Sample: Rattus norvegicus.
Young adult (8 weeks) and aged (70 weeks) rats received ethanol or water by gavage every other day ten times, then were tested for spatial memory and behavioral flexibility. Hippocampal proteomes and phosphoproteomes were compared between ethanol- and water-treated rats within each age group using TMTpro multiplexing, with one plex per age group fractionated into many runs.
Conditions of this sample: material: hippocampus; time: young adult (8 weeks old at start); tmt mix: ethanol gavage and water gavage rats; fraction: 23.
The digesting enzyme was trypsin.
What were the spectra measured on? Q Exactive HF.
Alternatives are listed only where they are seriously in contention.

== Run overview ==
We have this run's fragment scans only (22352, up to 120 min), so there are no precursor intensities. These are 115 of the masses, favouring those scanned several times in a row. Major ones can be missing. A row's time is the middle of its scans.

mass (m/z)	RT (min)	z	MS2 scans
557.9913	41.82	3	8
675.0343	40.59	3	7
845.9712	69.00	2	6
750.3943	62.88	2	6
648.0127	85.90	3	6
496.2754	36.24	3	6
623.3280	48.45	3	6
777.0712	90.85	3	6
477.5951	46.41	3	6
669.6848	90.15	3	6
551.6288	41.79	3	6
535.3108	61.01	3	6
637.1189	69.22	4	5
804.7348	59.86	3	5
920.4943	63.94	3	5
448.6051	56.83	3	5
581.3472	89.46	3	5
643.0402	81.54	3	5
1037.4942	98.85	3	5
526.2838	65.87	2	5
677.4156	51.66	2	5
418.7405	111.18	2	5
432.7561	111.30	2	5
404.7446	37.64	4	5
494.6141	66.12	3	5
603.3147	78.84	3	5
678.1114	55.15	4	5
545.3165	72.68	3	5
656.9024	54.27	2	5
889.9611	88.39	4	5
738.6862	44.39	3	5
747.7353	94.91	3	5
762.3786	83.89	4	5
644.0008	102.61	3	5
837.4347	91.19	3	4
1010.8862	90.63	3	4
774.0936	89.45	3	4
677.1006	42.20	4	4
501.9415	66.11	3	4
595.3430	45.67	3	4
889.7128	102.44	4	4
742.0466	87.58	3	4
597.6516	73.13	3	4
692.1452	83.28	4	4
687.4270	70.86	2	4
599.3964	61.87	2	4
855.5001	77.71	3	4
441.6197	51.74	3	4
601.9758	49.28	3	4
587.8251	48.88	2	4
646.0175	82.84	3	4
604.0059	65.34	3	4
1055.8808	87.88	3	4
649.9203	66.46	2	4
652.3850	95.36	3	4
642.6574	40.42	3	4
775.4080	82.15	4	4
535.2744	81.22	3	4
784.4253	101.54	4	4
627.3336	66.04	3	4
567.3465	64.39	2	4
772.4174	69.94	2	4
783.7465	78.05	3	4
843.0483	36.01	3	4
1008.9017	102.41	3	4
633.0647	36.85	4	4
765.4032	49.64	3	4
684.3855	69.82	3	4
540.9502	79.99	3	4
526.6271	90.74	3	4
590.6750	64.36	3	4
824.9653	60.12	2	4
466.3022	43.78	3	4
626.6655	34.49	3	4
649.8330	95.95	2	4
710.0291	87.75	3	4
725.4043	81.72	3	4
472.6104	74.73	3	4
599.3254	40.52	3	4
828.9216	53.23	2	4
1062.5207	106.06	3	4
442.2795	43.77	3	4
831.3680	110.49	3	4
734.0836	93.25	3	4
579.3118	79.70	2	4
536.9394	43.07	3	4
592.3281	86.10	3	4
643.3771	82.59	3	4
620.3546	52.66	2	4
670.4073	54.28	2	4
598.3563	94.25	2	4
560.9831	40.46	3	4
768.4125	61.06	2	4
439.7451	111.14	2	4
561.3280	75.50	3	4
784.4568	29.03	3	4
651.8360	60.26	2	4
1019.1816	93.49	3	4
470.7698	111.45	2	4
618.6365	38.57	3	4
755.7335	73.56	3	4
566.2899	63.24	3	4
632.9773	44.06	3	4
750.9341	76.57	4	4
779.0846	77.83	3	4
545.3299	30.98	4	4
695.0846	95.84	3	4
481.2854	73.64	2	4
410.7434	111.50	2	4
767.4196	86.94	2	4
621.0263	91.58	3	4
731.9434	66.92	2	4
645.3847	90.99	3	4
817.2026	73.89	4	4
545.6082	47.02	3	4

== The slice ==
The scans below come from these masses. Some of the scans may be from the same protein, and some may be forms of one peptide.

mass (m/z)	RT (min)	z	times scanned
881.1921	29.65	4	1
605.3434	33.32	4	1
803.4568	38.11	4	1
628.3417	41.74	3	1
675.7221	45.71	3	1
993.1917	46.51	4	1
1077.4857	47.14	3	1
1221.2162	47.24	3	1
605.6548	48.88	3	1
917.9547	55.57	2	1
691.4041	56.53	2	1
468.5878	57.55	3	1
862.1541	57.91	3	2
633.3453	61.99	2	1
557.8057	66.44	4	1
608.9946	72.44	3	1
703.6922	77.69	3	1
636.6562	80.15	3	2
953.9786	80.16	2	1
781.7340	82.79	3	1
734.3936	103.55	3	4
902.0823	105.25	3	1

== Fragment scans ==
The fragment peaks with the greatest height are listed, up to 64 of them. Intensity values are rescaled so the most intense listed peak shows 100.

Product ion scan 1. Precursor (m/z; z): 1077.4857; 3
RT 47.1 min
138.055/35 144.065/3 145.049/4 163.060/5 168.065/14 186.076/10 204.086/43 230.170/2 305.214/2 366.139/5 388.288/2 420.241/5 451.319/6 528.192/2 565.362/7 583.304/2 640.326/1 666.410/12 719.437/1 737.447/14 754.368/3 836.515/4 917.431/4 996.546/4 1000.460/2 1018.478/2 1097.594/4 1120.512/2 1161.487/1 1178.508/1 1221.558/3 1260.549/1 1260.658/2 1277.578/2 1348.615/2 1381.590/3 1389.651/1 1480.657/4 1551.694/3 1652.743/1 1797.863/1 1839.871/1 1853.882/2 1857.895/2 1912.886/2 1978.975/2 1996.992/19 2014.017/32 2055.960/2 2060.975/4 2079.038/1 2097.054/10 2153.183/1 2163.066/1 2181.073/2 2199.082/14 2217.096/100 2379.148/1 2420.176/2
Interpretation: [+304.2071]-DYGN[+1216.4229]YTC[+57.0215]VATNK[+304.2071]
Confidence: highly likely
Protein: Opioid-binding protein/cell adhesion molecule (Opcml, P32736)
Labelled peaks:
y1 451.32
y2 565.36
y3 666.41
y4 737.45
y5 836.52
y6 996.55
y7 1097.59
y8 1260.66
b1 420.24
b2 583.30
b3 640.33
b4 754.37
b5 917.43
b6 1018.48
b7 1178.51
b8 1277.58
b9 1348.62
y4-H2O 719.44
b6-H2O 1000.46
b7-NH3 1161.49
b8-NH3 1260.55
ox HexNAc fragment 138.06
ox HexNAc fragment 144.07
ox HexNAc-2H2O 168.07
ox HexNAc-H2O 186.08
ox HexNAc 204.09
ox HexHexNAc 366.14
ox Hex2HexNAc 528.19
Y0 2014.02
Y1 2217.10
Y2 2420.18
cleaved tag 305.21

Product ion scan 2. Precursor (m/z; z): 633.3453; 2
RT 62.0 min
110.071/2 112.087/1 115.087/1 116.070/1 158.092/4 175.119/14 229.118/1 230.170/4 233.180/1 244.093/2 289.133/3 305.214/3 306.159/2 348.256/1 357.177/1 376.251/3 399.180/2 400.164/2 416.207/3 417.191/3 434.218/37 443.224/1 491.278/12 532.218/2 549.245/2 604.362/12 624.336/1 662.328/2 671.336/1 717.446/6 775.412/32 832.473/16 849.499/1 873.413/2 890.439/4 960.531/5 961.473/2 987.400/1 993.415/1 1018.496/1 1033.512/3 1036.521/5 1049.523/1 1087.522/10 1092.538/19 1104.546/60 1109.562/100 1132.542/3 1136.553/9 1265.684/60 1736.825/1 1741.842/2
Interpretation: [+304.2071]-ADILDQMR
Confidence: almost certain
Protein: Aspartoacylase (Aspa, Q9R1T5)
Labelled peaks:
y1 175.12
y2 306.16
y3 434.22
y4 549.25
y5 662.33
y6 775.41
y7 890.44
b1 376.25
b2 491.28
b3 604.36
b4 717.45
b5 832.47
b6 960.53
y1-NH3 158.09
y2-NH3 289.13
y3-H2O 416.21
y3-NH3 417.19
y4-NH3 532.22
y7-NH3 873.41
a1 348.26
prec-H2O++ 624.34
prec 1265.68
internal-LDQ 357.18
Imm-R-NH3 112.09
cleaved tag 305.21

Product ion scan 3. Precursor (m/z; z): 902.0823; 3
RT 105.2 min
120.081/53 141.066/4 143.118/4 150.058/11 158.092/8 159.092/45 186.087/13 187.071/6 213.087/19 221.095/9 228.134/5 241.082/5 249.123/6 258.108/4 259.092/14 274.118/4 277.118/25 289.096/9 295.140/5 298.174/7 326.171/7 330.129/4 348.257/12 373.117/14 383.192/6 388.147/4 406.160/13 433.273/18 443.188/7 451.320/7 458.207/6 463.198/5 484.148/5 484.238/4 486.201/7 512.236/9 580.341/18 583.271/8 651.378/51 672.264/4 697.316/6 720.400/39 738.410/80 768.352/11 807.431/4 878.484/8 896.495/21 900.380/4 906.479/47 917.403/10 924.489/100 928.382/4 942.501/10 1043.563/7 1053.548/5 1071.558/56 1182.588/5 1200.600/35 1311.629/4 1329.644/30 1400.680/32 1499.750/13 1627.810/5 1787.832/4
Interpretation: no confident match

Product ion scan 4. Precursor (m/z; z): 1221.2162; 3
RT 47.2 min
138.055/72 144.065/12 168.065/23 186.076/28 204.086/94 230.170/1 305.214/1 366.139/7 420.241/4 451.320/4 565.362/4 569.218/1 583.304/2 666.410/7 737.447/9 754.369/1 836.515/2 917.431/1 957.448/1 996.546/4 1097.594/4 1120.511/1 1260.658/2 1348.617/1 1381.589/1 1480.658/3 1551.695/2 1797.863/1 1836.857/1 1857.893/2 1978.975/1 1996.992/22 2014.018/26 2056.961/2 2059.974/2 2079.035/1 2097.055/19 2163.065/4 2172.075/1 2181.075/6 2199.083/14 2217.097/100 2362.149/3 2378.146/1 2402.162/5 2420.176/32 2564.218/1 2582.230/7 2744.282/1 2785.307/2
Interpretation: [+304.2071]-DYGNYTC[+57.0215]VATNK[+304.2071], glycosylated (about 1648 Da of glycan, composition uncertain)
Confidence: highly likely
Protein: Opioid-binding protein/cell adhesion molecule (Opcml, P32736)
Labelled peaks:
y1 451.32
y2 565.36
y3 666.41
y4 737.45
y5 836.52
y6 996.55
y7 1097.59
y8 1260.66
b1 420.24
b2 583.30
b4 754.37
b5 917.43
b9 1348.62
ox HexNAc fragment 138.06
ox HexNAc fragment 144.07
ox HexNAc-2H2O 168.07
ox HexNAc-H2O 186.08
ox HexNAc 204.09
ox HexHexNAc 366.14
Y0 2014.02
Y1 2217.10
Y2 2420.18
Y3 2582.23
Y4 2744.28
cleaved tag 305.21

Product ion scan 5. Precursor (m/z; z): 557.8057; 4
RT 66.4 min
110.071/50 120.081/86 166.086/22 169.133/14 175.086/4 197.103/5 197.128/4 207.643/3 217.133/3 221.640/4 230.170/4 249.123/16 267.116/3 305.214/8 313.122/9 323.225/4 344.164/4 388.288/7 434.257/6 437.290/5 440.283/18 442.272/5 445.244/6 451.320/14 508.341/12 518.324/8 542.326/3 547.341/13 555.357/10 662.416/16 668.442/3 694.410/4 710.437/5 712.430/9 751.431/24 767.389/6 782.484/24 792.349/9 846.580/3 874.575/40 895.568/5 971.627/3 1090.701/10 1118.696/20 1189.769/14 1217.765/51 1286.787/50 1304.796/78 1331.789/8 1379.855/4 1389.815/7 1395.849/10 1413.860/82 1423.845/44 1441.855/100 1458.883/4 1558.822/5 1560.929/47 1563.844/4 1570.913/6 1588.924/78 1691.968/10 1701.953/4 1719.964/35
Interpretation: [+304.2071]-HK[+304.2071]PFVSHFMPVM[+15.9949]F
Confidence: almost certain
Protein: Elongation factor Tu, mitochondrial (Tufm, P85834)
Labelled peaks:
y1 166.09
y2 313.12
b1 442.27
b1++ 221.64
b2 874.58
b3 971.63
b4 1118.70
b5 1217.77
b6 1304.80
b7 1441.86
b8 1588.92
b9 1719.96
y2-CH4SO 249.12
y4-CH4SO 445.24
b6-H2O 1286.79
b7-H2O 1423.85
b7-H2O++ 712.43
b8-H2O 1570.91
b9-H2O 1701.95
a2 846.58
a4 1090.70
a5 1189.77
a7 1413.86
a8 1560.93
a9 1691.97
internal-PV-CO 169.13
internal-PV 197.13
internal-PVM[+15.9949] 344.16
Imm-H 110.07
Imm-F 120.08
cleaved tag 305.21

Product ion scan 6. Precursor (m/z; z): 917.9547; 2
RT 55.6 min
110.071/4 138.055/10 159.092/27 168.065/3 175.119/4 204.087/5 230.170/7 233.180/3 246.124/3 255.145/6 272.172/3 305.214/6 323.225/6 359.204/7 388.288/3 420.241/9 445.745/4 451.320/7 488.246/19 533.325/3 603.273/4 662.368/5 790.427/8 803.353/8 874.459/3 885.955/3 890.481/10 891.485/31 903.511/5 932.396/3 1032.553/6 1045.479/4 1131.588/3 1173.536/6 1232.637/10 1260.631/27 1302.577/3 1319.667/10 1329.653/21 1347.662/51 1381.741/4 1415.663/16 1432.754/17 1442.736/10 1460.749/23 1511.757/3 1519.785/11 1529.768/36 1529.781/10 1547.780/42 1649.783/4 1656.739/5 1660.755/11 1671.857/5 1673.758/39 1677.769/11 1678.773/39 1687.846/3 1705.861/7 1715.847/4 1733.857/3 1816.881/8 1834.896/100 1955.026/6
Interpretation: [+304.2071]-DLEQLEAEDESPR
Confidence: almost certain
Protein: Active breakpoint cluster region-related protein (Abr, A0A8I6A3Q6)
Labelled peaks:
y1 175.12
y2 272.17
y3 359.20
y4 488.25
y5 603.27
y7 803.35
y8 932.40
y9 1045.48
y10 1173.54
y11 1302.58
y12 1415.66
b1 420.24
b2 533.33
b3 662.37
b4 790.43
b5 903.51
b6 1032.55
b8 1232.64
b9 1347.66
y2-NH3 255.15
b9-H2O 1329.65
a9 1319.67
prec 1834.90
cleaved tag 305.21

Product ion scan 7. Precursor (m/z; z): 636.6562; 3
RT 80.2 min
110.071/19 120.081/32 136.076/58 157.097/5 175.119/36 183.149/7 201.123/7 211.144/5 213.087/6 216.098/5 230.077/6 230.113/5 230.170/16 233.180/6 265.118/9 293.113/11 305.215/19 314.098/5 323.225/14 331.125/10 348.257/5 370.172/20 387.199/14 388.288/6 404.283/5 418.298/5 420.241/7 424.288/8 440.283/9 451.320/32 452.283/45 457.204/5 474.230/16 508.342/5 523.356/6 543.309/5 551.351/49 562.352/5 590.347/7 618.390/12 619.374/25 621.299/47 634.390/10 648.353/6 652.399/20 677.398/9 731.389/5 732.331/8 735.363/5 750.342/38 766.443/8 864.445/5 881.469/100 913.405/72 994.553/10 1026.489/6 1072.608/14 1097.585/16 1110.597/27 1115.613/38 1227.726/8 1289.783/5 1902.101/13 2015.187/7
Interpretation: [+304.2071]-FVTNDIYEFSPDR as its M+1 isotope
Confidence: almost certain
Protein: Layilin (Layn, A0ABK0L4T7)
Labelled peaks:
y1 175.12
y3 387.20
y4 474.23
y5 621.30
y6 750.34
y7 913.41
y7++ 457.20
y8 1026.49
b1 452.28
b2 551.35
b3 652.40
b4 766.44
b5 881.47
b6 994.55
y3-NH3 370.17
y6-H2O 732.33
b3-H2O 634.39
b5-NH3 864.45
a1 424.29
a2 523.36
internal-VT 201.12
internal-PD 213.09
internal-TN 216.10
internal-ND 230.08
internal-YE-CO 265.12
internal-YE 293.11
internal-TND 331.13
Imm-F 120.08
Imm-Y 136.08
cleaved tag 305.22

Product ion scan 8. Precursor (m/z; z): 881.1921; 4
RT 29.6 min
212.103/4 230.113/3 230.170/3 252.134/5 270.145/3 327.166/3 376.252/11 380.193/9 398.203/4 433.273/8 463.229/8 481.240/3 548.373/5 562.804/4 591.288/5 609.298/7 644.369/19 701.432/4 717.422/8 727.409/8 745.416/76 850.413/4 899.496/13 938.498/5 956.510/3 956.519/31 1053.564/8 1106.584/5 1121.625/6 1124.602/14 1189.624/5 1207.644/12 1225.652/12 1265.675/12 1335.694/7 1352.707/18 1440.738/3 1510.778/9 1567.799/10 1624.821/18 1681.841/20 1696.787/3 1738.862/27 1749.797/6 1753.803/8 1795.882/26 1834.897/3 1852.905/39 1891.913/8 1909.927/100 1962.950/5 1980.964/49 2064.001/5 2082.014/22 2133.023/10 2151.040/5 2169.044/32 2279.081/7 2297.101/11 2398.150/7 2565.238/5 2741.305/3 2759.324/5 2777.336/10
Interpretation: [+304.2071]-AGPNTPGGPATQSTAGGGGGGGGTSGSGSSGERPK[+304.2071]
Confidence: almost certain
Protein: Kinesin-like protein KIF3C (Kif3c, O55165)
Labelled peaks:
y2 548.37
y8 1121.63
y10 1265.68
y11 1352.71
y13 1510.78
y14 1567.80
y15 1624.82
y16 1681.84
y17 1738.86
y18 1795.88
y19 1852.91
y20 1909.93
y21 1980.96
y22 2082.01
y23 2169.04
y24 2297.10
y25 2398.15
y30 2777.34
b1 376.25
b2 433.27
b4 644.37
b5 745.42
b7 899.50
b8 956.51
b9 1053.56
b10 1124.60
b11 1225.65
b13 1440.74
y19-H2O 1834.90
y20-H2O 1891.91
y21-H2O 1962.95
y22-H2O 2064.00
y23-H2O 2151.04
y24-H2O 2279.08
y30-H2O 2759.32
b5-H2O 727.41
b8-H2O 938.50
b10-H2O 1106.58
b11-H2O 1207.64
b12-H2O 1335.69
a5 717.42
internal-PN 212.10
internal-TQ 230.11
internal-PAT-H2O 252.13
internal-PAT 270.15
internal-GPAT 327.17
internal-PGGPA 380.19
internal-PATQ 398.20
internal-PGGPAT 481.24

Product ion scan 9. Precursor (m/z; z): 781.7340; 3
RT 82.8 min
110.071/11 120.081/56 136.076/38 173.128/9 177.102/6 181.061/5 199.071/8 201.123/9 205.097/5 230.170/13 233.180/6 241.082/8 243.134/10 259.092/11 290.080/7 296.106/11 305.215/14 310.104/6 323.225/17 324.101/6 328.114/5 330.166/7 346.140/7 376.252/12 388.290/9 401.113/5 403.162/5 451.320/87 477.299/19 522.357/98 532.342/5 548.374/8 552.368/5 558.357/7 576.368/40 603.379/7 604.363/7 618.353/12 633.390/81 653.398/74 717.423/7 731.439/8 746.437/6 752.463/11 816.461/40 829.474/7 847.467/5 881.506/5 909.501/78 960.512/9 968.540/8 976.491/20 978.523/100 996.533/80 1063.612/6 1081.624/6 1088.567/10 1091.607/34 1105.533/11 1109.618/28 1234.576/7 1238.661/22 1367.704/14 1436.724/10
Interpretation: [+304.2071]-ATVGFESLEEC[+57.0215]YMAK[+304.2071]
Confidence: almost certain
Protein: Dihydrolipoyllysine-residue acetyltransferase component of pyruvate dehydrogenase complex, mitochondrial (Dlat, P08461)
Labelled peaks:
y1 451.32
y2 522.36
y3 653.40
y4 816.46
y5 976.49
y6 1105.53
y7 1234.58
b1 376.25
b2 477.30
b3 576.37
b4 633.39
b6 909.50
b7 996.53
b8 1109.62
b9 1238.66
b10 1367.70
b3-H2O 558.36
b7-H2O 978.52
b8-H2O 1091.61
a3 548.37
a6 881.51
a7 968.54
a8 1081.62
internal-TV-CO 173.13
internal-GF-CO 177.10
internal-TV 201.12
internal-GF 205.10
internal-EE-H2O 241.08
internal-LE 243.13
internal-EE 259.09
internal-EC[+57.0215] 290.08
internal-C[+57.0215]Y-CO 296.11
internal-C[+57.0215]Y 324.10
internal-ESL 330.17
Imm-F 120.08
Imm-Y 136.08
cleaved tag 305.22

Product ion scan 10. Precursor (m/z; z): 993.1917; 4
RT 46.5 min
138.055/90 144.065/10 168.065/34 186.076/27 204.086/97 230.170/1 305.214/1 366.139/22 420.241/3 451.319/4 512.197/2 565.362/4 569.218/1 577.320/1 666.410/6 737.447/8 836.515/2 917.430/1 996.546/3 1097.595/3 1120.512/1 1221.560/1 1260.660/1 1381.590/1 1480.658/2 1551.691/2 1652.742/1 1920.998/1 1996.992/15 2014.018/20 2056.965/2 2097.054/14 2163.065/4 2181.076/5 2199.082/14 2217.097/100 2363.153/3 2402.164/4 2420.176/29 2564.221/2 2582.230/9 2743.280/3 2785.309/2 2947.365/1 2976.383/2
Interpretation: [+304.2071]-DYGNYTC[+57.0215]VATNK[+304.2071] plus an N-glycan near 1956 Da; its composition is open
Confidence: highly likely
Protein: Opioid-binding protein/cell adhesion molecule (Opcml, P32736)
Labelled peaks:
y1 451.32
y2 565.36
y3 666.41
y4 737.45
y5 836.52
y6 996.55
y7 1097.60
y8 1260.66
b1 420.24
b5 917.43
ox HexNAc fragment 138.06
ox HexNAc fragment 144.07
ox HexNAc-2H2O 168.07
ox HexNAc-H2O 186.08
ox HexNAc 204.09
ox HexHexNAc 366.14
ox HexHexNAcFuc 512.20
Y0 2014.02
Y1 2217.10
Y1+Fuc 2363.15
Y2 2420.18
Y3 2582.23
cleaved tag 305.21

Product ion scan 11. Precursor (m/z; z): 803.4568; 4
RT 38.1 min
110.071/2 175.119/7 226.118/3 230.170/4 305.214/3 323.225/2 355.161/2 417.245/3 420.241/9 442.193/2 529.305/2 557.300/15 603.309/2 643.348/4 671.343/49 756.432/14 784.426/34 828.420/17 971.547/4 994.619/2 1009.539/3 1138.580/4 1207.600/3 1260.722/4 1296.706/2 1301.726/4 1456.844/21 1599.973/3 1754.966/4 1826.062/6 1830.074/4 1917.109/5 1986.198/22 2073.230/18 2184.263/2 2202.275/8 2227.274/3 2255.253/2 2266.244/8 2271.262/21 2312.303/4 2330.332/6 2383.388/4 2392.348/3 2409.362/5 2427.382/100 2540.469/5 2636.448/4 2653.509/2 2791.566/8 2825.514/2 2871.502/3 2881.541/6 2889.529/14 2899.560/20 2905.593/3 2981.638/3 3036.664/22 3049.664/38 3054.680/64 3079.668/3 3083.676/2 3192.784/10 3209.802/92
Interpretation: [+304.2071]-DHNIPQESPK[+304.2071]PVK[+304.2071]PQGELER
Confidence: almost certain
Protein: Myosin-10 (Myh10, A0A8I6GLM0)
Labelled peaks:
y1 175.12
y3 417.25
y5 603.31
y7 828.42
y8 1260.72
y10 1456.84
y12 1986.20
y13 2073.23
y14 2202.28
y15 2330.33
y16 2427.38
y17 2540.47
y19 2791.57
b1 420.24
b2 557.30
b3 671.34
b4 784.43
b6 1009.54
b7 1138.58
b10 1754.97
b13 2383.39
y14-H2O 2184.26
y15-H2O 2312.30
y16-H2O 2409.36
b8-H2O 1207.60
a2 529.31
a3 643.35
a4 756.43
internal-PQ 226.12
internal-PQE 355.16
internal-PQES 442.19
internal-PQESPK[+304.2071] 971.55
Imm-H 110.07
cleaved tag 305.21

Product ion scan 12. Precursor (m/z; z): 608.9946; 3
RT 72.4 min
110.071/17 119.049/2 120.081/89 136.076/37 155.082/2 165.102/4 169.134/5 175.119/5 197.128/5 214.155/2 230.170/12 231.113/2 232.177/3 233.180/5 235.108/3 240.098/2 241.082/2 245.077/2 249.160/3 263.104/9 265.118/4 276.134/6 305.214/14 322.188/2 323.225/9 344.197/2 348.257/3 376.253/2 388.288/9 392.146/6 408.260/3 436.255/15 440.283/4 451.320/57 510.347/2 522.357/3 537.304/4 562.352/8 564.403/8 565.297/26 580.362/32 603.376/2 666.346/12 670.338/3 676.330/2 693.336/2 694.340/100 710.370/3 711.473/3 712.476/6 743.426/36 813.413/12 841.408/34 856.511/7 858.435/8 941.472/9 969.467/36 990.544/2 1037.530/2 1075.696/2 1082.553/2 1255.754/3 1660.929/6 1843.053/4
Interpretation: [+304.2071]-MEEFQIYEK[+304.2071]
Confidence: almost certain
Protein: Guanine nucleotide exchange factor DBS (Mcf2l, Q63406)
Labelled peaks:
y1 451.32
y2 580.36
y3 743.43
y4 856.51
b1 436.26
b2 565.30
b3 694.34
b4 841.41
b5 969.47
b6 1082.55
y2-H2O 562.35
b3-H2O 676.33
a1 408.26
a2 537.30
a3 666.35
a4 813.41
a5 941.47
internal-FQ 276.13
Imm-F 120.08
Imm-Y 136.08
cleaved tag 305.21

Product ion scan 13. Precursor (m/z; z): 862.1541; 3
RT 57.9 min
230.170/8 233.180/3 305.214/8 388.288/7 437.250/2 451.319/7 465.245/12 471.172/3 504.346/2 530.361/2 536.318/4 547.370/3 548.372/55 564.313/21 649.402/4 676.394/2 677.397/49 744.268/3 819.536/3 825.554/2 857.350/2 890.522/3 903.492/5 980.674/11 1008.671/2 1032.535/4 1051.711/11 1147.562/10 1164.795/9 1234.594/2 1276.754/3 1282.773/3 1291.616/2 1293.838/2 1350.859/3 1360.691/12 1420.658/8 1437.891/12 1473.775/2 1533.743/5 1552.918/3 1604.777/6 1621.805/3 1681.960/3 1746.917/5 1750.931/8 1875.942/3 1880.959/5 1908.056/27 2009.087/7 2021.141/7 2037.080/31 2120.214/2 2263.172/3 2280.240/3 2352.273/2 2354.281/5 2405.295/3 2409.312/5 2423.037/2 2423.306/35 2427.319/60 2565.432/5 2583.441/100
Interpretation: [+304.2071]-C[+57.0215]VLPEEDSGELAK[+304.2071]PK[+304.2071]
Confidence: almost certain
Protein: Serine-threonine kinase receptor-associated protein (Strap, Q5XIG8)
Labelled peaks:
y1 451.32
y2 548.37
y3 980.67
y4 1051.71
y5 1164.80
y6 1293.84
y7 1350.86
y8 1437.89
y9 1552.92
y10 1681.96
y12 1908.06
y13 2021.14
y14 2120.21
b1 465.25
b2 564.31
b3 677.40
b5 903.49
b6 1032.54
b7 1147.56
b8 1234.59
b9 1291.62
b10 1420.66
b11 1533.74
b12 1604.78
b13 2037.08
y2-H2O 530.36
a1 437.25
a2 536.32
a3 649.40
a13 2009.09
internal-PEED 471.17
internal-AK[+304.2071] 504.35
cleaved tag 305.21

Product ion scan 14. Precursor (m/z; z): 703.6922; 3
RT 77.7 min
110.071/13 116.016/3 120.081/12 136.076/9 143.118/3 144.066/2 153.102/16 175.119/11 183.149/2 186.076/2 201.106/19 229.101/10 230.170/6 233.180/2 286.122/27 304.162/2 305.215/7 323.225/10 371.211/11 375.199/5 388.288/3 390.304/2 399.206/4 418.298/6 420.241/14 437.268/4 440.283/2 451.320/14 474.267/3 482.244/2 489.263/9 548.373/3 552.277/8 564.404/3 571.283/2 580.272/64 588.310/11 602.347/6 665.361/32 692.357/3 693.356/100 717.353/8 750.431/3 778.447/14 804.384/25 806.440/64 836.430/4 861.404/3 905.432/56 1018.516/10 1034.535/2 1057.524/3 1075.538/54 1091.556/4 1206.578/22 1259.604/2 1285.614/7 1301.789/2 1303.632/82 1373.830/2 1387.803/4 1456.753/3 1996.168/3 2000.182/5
Interpretation: [+304.2071]-DC[+57.0215]LIPMGITSENVAER
Confidence: almost certain
Protein: 3-ketoacyl-CoA thiolase A, peroxisomal (Acaa1a, P21775) (or a close relative)
Labelled peaks:
y1 175.12
y2 304.16
y3 375.20
y4 474.27
y5 588.31
y6 717.35
y7 804.38
y8 905.43
y9 1018.52
y10 1075.54
y11 1206.58
y12 1303.63
b1 420.24
b2 580.27
b3 693.36
b4 806.44
b6 1034.54
b7 1091.56
y5-NH3 571.28
y10-H2O 1057.52
y12-H2O 1285.61
a2 552.28
a3 665.36
a4 778.45
internal-PM-CO 201.11
internal-PM 229.10
internal-PMG 286.12
internal-IPMG 399.21
cleaved tag 305.22

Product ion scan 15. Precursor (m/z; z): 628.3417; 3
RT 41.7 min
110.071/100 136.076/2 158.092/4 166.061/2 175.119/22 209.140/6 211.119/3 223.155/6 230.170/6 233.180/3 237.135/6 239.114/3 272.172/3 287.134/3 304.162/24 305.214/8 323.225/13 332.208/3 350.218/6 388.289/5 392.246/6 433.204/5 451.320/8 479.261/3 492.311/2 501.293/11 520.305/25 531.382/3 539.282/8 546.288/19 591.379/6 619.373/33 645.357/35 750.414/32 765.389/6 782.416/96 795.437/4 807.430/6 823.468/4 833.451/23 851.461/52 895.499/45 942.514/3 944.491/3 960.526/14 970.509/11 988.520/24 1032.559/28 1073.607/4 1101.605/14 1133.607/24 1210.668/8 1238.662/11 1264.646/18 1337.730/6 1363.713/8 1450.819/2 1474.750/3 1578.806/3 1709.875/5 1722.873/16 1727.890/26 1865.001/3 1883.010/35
Interpretation: [+304.2071]-SQVMTHLHVIEER
Confidence: almost certain
Protein: Amyloid beta precursor like protein 2 (Aplp2, P15943)
Labelled peaks:
y1 175.12
y2 304.16
y3 433.20
y4 546.29
y5 645.36
y6 782.42
y7 895.50
y8 1032.56
y9 1133.61
y10 1264.65
y11 1363.71
b1 392.25
b2 520.31
b3 619.37
b4 750.41
b5 851.46
b6 988.52
b7 1101.61
b8 1238.66
b9 1337.73
b10 1450.82
y1-NH3 158.09
y2-NH3 287.13
y6-NH3 765.39
y12-NH3 1474.75
b5-H2O 833.45
b6-H2O 970.51
a2 492.31
a3 591.38
a5 823.47
a6 960.53
a7 1073.61
a8 1210.67
prec 1883.01
internal-HV-CO 209.14
internal-TH-CO 211.12
internal-HV 237.14
internal-TH 239.11
internal-LHV 350.22
internal-HVIE 479.26
Imm-H 110.07
cleaved tag 305.21

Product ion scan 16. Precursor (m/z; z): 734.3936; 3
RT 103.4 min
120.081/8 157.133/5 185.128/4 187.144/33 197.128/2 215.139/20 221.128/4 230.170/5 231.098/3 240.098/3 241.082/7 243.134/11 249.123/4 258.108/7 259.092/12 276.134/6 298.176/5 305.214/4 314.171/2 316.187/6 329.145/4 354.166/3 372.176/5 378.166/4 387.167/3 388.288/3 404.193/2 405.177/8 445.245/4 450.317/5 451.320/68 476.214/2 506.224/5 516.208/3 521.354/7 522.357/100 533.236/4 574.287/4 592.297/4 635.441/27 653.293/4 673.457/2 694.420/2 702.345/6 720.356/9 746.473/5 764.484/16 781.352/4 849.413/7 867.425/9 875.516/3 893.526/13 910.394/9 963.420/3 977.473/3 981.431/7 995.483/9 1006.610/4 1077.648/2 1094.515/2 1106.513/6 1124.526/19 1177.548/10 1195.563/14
Interpretation: TITFEQFQEALEELAK[+304.2071]
Confidence: almost certain
Protein: Tubulin polymerization-promoting protein (Tppp, D3ZQL7)
Labelled peaks:
y1 451.32
y2 522.36
y3 635.44
y4 764.48
y5 893.53
y6 1006.61
y7 1077.65
b2 215.14
b3 316.19
b5 592.30
b6 720.36
b7 867.43
b8 995.48
b9 1124.53
b10 1195.56
y4-H2O 746.47
y5-H2O 875.52
b2-H2O 197.13
b3-H2O 298.18
b4-H2O 445.25
b5-H2O 574.29
b6-H2O 702.35
b7-H2O 849.41
b8-H2O 977.47
b9-H2O 1106.51
b10-H2O 1177.55
a2 187.14
internal-AL-CO 157.13
internal-AL 185.13
internal-TF-CO 221.13
internal-EE-CO 231.10
internal-EQ-H2O 240.10
internal-EE-H2O 241.08
internal-LE 243.13
internal-TF 249.12
internal-EQ 258.11
internal-EE 259.09
internal-QF 276.13
internal-EAL 314.17
internal-QEA 329.15
internal-LEE-H2O 354.17
internal-LEE 372.18
internal-TFE 378.17
internal-FEQ-H2O 387.17
internal-QFQ 404.19
internal-FEQ 405.18
internal-FQEA 476.21
internal-TFEQ 506.22
internal-EQFQ 533.24
Imm-F 120.08
cleaved tag 305.21

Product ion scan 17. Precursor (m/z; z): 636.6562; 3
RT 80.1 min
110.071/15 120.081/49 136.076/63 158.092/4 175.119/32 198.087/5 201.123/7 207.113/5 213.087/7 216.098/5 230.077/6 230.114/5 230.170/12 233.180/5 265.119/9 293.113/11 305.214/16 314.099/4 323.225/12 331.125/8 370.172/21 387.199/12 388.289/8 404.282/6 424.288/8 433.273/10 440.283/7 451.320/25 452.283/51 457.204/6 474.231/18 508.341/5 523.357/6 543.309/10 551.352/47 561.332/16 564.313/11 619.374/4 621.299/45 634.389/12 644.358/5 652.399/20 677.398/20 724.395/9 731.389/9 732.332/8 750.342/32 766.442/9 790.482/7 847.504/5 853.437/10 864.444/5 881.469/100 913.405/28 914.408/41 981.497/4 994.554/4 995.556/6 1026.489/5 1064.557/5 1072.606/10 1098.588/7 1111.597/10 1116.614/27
Interpretation: [+304.2071]-FVTNDIYEFSPDR as its M+1 isotope
Confidence: almost certain
Protein: Layilin (Layn, A0ABK0L4T7)
Labelled peaks:
y1 175.12
y3 387.20
y4 474.23
y5 621.30
y6 750.34
y7 913.41
y7++ 457.20
y8 1026.49
b1 452.28
b2 551.35
b3 652.40
b4 766.44
b5 881.47
b6 994.55
y1-NH3 158.09
y3-NH3 370.17
y6-H2O 732.33
b3-H2O 634.39
b5-NH3 864.44
a1 424.29
a2 523.36
internal-TN-H2O 198.09
internal-VT 201.12
internal-PD 213.09
internal-TN 216.10
internal-ND 230.08
internal-YE-CO 265.12
internal-YE 293.11
internal-TND 331.13
Imm-F 120.08
Imm-Y 136.08
cleaved tag 305.21
y7 M+1 914.41
b6 M+1 995.56

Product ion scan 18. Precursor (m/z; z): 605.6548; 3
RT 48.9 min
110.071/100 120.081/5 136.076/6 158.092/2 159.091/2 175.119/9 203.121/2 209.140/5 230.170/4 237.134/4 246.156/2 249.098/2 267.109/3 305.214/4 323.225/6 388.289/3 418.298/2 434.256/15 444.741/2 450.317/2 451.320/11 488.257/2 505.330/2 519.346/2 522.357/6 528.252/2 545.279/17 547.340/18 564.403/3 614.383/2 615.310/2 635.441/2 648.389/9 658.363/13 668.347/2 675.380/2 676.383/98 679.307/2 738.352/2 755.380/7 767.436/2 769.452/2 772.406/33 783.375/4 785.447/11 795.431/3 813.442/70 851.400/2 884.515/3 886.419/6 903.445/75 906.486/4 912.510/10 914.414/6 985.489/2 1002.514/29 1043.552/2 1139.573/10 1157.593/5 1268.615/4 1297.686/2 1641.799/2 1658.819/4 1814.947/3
Interpretation: [+304.2071]-EIEHVMNLGNQAR
Confidence: almost certain
Protein: Kinesin-like protein KIF3C (Kif3c, O55165)
Labelled peaks:
y1 175.12
y2 246.16
y4 488.26
y5 545.28
y6 658.36
y7 772.41
y8 903.45
y9 1002.51
y10 1139.57
y11 1268.62
b1 434.26
b2 547.34
b3 676.38
b4 813.44
b5 912.51
b6 1043.55
b7 1157.59
y1-NH3 158.09
y5-NH3 528.25
y7-NH3 755.38
y8-NH3 886.42
y9-NH3 985.49
b4-H2O 795.43
a2 519.35
a3 648.39
a4 785.45
a5 884.52
prec 1814.95
internal-HV-CO 209.14
internal-HV 237.13
internal-EH-H2O 249.10
internal-EH 267.11
Imm-H 110.07
cleaved tag 305.21

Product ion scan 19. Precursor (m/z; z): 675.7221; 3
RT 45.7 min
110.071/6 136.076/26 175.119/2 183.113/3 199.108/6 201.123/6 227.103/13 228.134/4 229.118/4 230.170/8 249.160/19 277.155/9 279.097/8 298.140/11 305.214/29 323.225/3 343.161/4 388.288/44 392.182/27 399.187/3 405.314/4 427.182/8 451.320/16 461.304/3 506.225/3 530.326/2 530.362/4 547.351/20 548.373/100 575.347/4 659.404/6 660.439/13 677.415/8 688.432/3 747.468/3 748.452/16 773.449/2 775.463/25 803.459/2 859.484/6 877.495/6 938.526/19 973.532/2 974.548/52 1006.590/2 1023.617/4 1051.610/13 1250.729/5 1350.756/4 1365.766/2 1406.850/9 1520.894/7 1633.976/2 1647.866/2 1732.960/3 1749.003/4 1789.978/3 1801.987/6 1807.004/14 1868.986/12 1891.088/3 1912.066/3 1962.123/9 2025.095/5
Interpretation: IYDLNK[+304.2071]PEAEPK[+304.2071]
Confidence: almost certain
Protein: Serine-threonine kinase receptor-associated protein (Strap, Q5XIG8)
Labelled peaks:
y1 451.32
y2 548.37
y3 677.42
y4 748.45
y5 877.50
y6 974.55
y7 1406.85
y8 1520.89
y9 1633.98
y10 1749.00
y11 1912.07
b2 277.16
b3 392.18
b6 1051.61
y2-H2O 530.36
y3-H2O 659.40
y5-H2O 859.48
a2 249.16
a6 1023.62
internal-PE-CO 199.11
internal-DL-CO 201.12
internal-PE 227.10
internal-LN 228.13
internal-DL 229.12
internal-YD 279.10
internal-PEA 298.14
internal-DLN 343.16
internal-PEAE 427.18
internal-YDLN 506.23
internal-NK[+304.2071] 547.35
internal-LNK[+304.2071] 660.44
internal-NK[+304.2071]PE 773.45
internal-DLNK[+304.2071] 775.46
Imm-Y 136.08
cleaved tag 305.21

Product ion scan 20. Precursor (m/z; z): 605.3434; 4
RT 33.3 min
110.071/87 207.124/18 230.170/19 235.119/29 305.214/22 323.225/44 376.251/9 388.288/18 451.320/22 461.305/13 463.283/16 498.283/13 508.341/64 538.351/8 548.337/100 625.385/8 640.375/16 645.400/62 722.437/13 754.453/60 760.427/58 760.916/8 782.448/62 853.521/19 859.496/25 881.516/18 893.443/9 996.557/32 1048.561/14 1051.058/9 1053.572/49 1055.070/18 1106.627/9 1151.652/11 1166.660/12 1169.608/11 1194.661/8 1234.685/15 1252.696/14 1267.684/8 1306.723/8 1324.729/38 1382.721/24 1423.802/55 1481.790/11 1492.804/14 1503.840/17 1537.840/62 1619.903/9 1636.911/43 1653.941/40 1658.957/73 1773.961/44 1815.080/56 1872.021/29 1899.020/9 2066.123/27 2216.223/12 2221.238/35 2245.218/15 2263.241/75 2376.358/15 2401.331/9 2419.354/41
Interpretation: DK[+304.2071]PHVNVGTIGHVDHGK[+304.2071]
Confidence: almost certain
Protein: Elongation factor Tu, mitochondrial (Tufm, P85834)
Labelled peaks:
y1 451.32
y2 508.34
y4 760.43
y5 859.50
y6 996.56
y7 1053.57
y8 1166.66
y10 1324.73
y11 1423.80
y12 1537.84
y13 1636.91
b2 548.34
b4 782.45
b5 881.52
b6++ 498.28
b8 1151.65
b9 1252.70
b14 1773.96
y10-H2O 1306.72
y12-NH3++ 760.92
b9-H2O 1234.69
a4 754.45
a5 853.52
internal-PH-CO 207.12
internal-PH 235.12
Imm-H 110.07
cleaved tag 305.21

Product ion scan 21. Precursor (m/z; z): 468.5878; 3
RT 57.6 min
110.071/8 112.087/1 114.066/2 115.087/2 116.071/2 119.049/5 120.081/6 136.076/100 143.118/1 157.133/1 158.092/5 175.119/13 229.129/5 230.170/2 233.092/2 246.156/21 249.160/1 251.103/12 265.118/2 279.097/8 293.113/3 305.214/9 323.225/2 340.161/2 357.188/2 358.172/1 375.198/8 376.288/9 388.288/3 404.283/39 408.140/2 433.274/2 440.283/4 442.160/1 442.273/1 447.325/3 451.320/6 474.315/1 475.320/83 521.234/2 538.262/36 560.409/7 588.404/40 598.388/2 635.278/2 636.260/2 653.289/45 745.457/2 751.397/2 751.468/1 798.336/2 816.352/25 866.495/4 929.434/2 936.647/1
Interpretation: [+304.2071]-VALYDYEAR
Confidence: almost certain
Protein: Tyrosine-protein kinase Fyn (Fyn, Q62844) (or a close relative)
Labelled peaks:
y1 175.12
y2 246.16
y3 375.20
y4 538.26
y5 653.29
y6 816.35
y7 929.43
b1 404.28
b2 475.32
b3 588.40
b4 751.47
b5 866.50
y1-NH3 158.09
y2-NH3 229.13
y3-H2O 357.19
y3-NH3 358.17
y4-NH3 521.23
y5-H2O 635.28
y5-NH3 636.26
y6-H2O 798.34
a1 376.29
a2 447.33
a3 560.41
internal-YD-CO 251.10
internal-YE-CO 265.12
internal-YD 279.10
internal-YE 293.11
internal-DYE 408.14
internal-YDY 442.16
Imm-R-NH3 112.09
Imm-Y 136.08
cleaved tag 305.21

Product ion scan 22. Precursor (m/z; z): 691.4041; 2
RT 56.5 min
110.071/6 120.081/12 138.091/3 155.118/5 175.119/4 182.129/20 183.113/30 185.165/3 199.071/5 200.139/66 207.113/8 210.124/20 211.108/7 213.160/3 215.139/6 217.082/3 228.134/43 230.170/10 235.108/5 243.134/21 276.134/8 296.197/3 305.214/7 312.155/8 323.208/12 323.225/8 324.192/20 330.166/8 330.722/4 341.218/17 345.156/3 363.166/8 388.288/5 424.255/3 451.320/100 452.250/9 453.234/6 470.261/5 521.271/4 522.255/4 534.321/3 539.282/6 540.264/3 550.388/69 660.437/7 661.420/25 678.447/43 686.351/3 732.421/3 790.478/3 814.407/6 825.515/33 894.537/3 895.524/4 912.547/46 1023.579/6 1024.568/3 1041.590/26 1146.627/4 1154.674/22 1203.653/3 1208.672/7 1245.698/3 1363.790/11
Interpretation: QVLESFQVK[+304.2071]
Confidence: almost certain
Protein: CD9 antigen (Cd9, P40241)
Labelled peaks:
y1 451.32
y2 550.39
y3 678.45
y4 825.52
y5 912.55
y6 1041.59
y7 1154.67
b2 228.13
b3 341.22
b4 470.26
y3-H2O 660.44
y3-NH3 661.42
y5-H2O 894.54
y5-NH3 895.52
y6-H2O 1023.58
y6-NH3 1024.57
b2-H2O 210.12
b2-NH3 211.11
b3-H2O 323.21
b3-NH3 324.19
b4-H2O 452.25
b4-NH3 453.23
b5-H2O 539.28
b5-NH3 540.26
b6-H2O 686.35
b7-H2O 814.41
a2 200.14
internal-VL-CO 185.17
internal-ES-H2O 199.07
internal-SF-CO 207.11
internal-VL 213.16
internal-LE-CO 215.14
internal-ES 217.08
internal-SF 235.11
internal-LE 243.13
internal-FQ 276.13
internal-LES-H2O 312.16
internal-LES 330.17
internal-SFQ-H2O 345.16
internal-SFQ 363.17
Imm-F 120.08
cleaved tag 305.21

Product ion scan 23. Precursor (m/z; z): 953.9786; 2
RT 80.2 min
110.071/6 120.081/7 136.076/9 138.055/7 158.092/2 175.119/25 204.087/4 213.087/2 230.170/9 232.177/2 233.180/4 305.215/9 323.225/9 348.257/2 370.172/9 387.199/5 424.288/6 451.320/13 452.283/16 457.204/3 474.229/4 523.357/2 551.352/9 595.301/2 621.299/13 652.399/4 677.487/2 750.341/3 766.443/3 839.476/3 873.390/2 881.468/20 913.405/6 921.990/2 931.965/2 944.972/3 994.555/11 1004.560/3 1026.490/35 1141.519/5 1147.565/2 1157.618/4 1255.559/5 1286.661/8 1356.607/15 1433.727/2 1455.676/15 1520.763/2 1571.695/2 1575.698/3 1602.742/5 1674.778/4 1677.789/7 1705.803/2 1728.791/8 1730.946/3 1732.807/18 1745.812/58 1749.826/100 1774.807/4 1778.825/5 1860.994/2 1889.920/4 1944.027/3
Interpretation: [+304.2071]-FVTNDIYEFSPDR
Confidence: almost certain
Protein: Layilin (Layn, A0ABK0L4T7)
Labelled peaks:
y1 175.12
y3 387.20
y4 474.23
y5 621.30
y6 750.34
y7 913.41
y7++ 457.20
y8 1026.49
y9 1141.52
y10 1255.56
y11 1356.61
y12 1455.68
b1 452.28
b2 551.35
b3 652.40
b4 766.44
b5 881.47
b6 994.56
b7 1157.62
b8 1286.66
b9 1433.73
b10 1520.76
y1-NH3 158.09
y3-NH3 370.17
a1 424.29
a2 523.36
prec-H2O++ 944.97
internal-PD 213.09
Imm-F 120.08
Imm-Y 136.08
cleaved tag 305.22

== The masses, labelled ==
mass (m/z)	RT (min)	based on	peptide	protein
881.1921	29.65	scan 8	[+304.2071]-AGPNTPGGPATQSTAGGGGGGGGTSGSGSSGERPK[+304.2071]	Kif3c
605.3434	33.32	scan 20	DK[+304.2071]PHVNVGTIGHVDHGK[+304.2071]	Tufm
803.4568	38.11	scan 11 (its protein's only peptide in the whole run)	[+304.2071]-DHNIPQESPK[+304.2071]PVK[+304.2071]PQGELER	Myh10 (rests on one peptide)
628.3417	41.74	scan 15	[+304.2071]-SQVMTHLHVIEER	Aplp2
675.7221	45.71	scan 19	IYDLNK[+304.2071]PEAEPK[+304.2071]	Strap
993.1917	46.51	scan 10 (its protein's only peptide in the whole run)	[+304.2071]-DYGNYTC[+57.0215]VATNK[+304.2071] carrying about 1956 Da of N-glycan of unsettled composition	Opcml (rests on one peptide)
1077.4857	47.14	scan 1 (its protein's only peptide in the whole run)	[+304.2071]-DYGN[+1216.4229]YTC[+57.0215]VATNK[+304.2071]	Opcml (rests on one peptide)
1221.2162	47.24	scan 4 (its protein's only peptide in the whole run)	[+304.2071]-DYGNYTC[+57.0215]VATNK[+304.2071] carrying about 1648 Da of N-glycan of unsettled composition	Opcml (rests on one peptide)
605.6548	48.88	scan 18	[+304.2071]-EIEHVMNLGNQAR	Kif3c
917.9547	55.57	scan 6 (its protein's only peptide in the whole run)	[+304.2071]-DLEQLEAEDESPR	Abr (rests on one peptide)
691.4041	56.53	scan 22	QVLESFQVK[+304.2071]	Cd9
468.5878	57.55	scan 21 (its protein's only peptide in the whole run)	[+304.2071]-VALYDYEAR	Fyn (or a close relative) (rests on one peptide)
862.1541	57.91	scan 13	[+304.2071]-C[+57.0215]VLPEEDSGELAK[+304.2071]PK[+304.2071]	Strap
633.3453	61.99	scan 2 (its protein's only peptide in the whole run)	[+304.2071]-ADILDQMR	Aspa (rests on one peptide)
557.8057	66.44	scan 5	[+304.2071]-HK[+304.2071]PFVSHFMPVM[+15.9949]F	Tufm
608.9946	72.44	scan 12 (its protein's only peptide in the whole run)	[+304.2071]-MEEFQIYEK[+304.2071]	Mcf2l (rests on one peptide)
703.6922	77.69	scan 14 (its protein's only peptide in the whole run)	[+304.2071]-DC[+57.0215]LIPMGITSENVAER	Acaa1a (or a close relative) (rests on one peptide)
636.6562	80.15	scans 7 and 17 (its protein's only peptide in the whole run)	[+304.2071]-FVTNDIYEFSPDR as its M+1 isotope	Layn (rests on one peptide)
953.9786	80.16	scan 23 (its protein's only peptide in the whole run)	[+304.2071]-FVTNDIYEFSPDR	Layn (rests on one peptide)
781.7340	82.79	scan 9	[+304.2071]-ATVGFESLEEC[+57.0215]YMAK[+304.2071]	Dlat
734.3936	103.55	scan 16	TITFEQFQEALEELAK[+304.2071]	Tppp
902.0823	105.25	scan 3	not assigned	-

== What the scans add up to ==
- Scans 5 and 20: 2 peptides of Elongation factor Tu, mitochondrial (Tufm, P85834). These scans cover residues 54-70 and 367-379 of its 452 residues.
- Scans 8 and 18: 2 peptides of Kinesin-like protein KIF3C (Kif3c, O55165). These scans cover residues 190-202 and 256-290 of its 796 residues.
- Scans 13 and 19: 2 peptides of Serine-threonine kinase receptor-associated protein (Strap, Q5XIG8). These scans cover residues 126-137 and 305-319 of its 350 residues.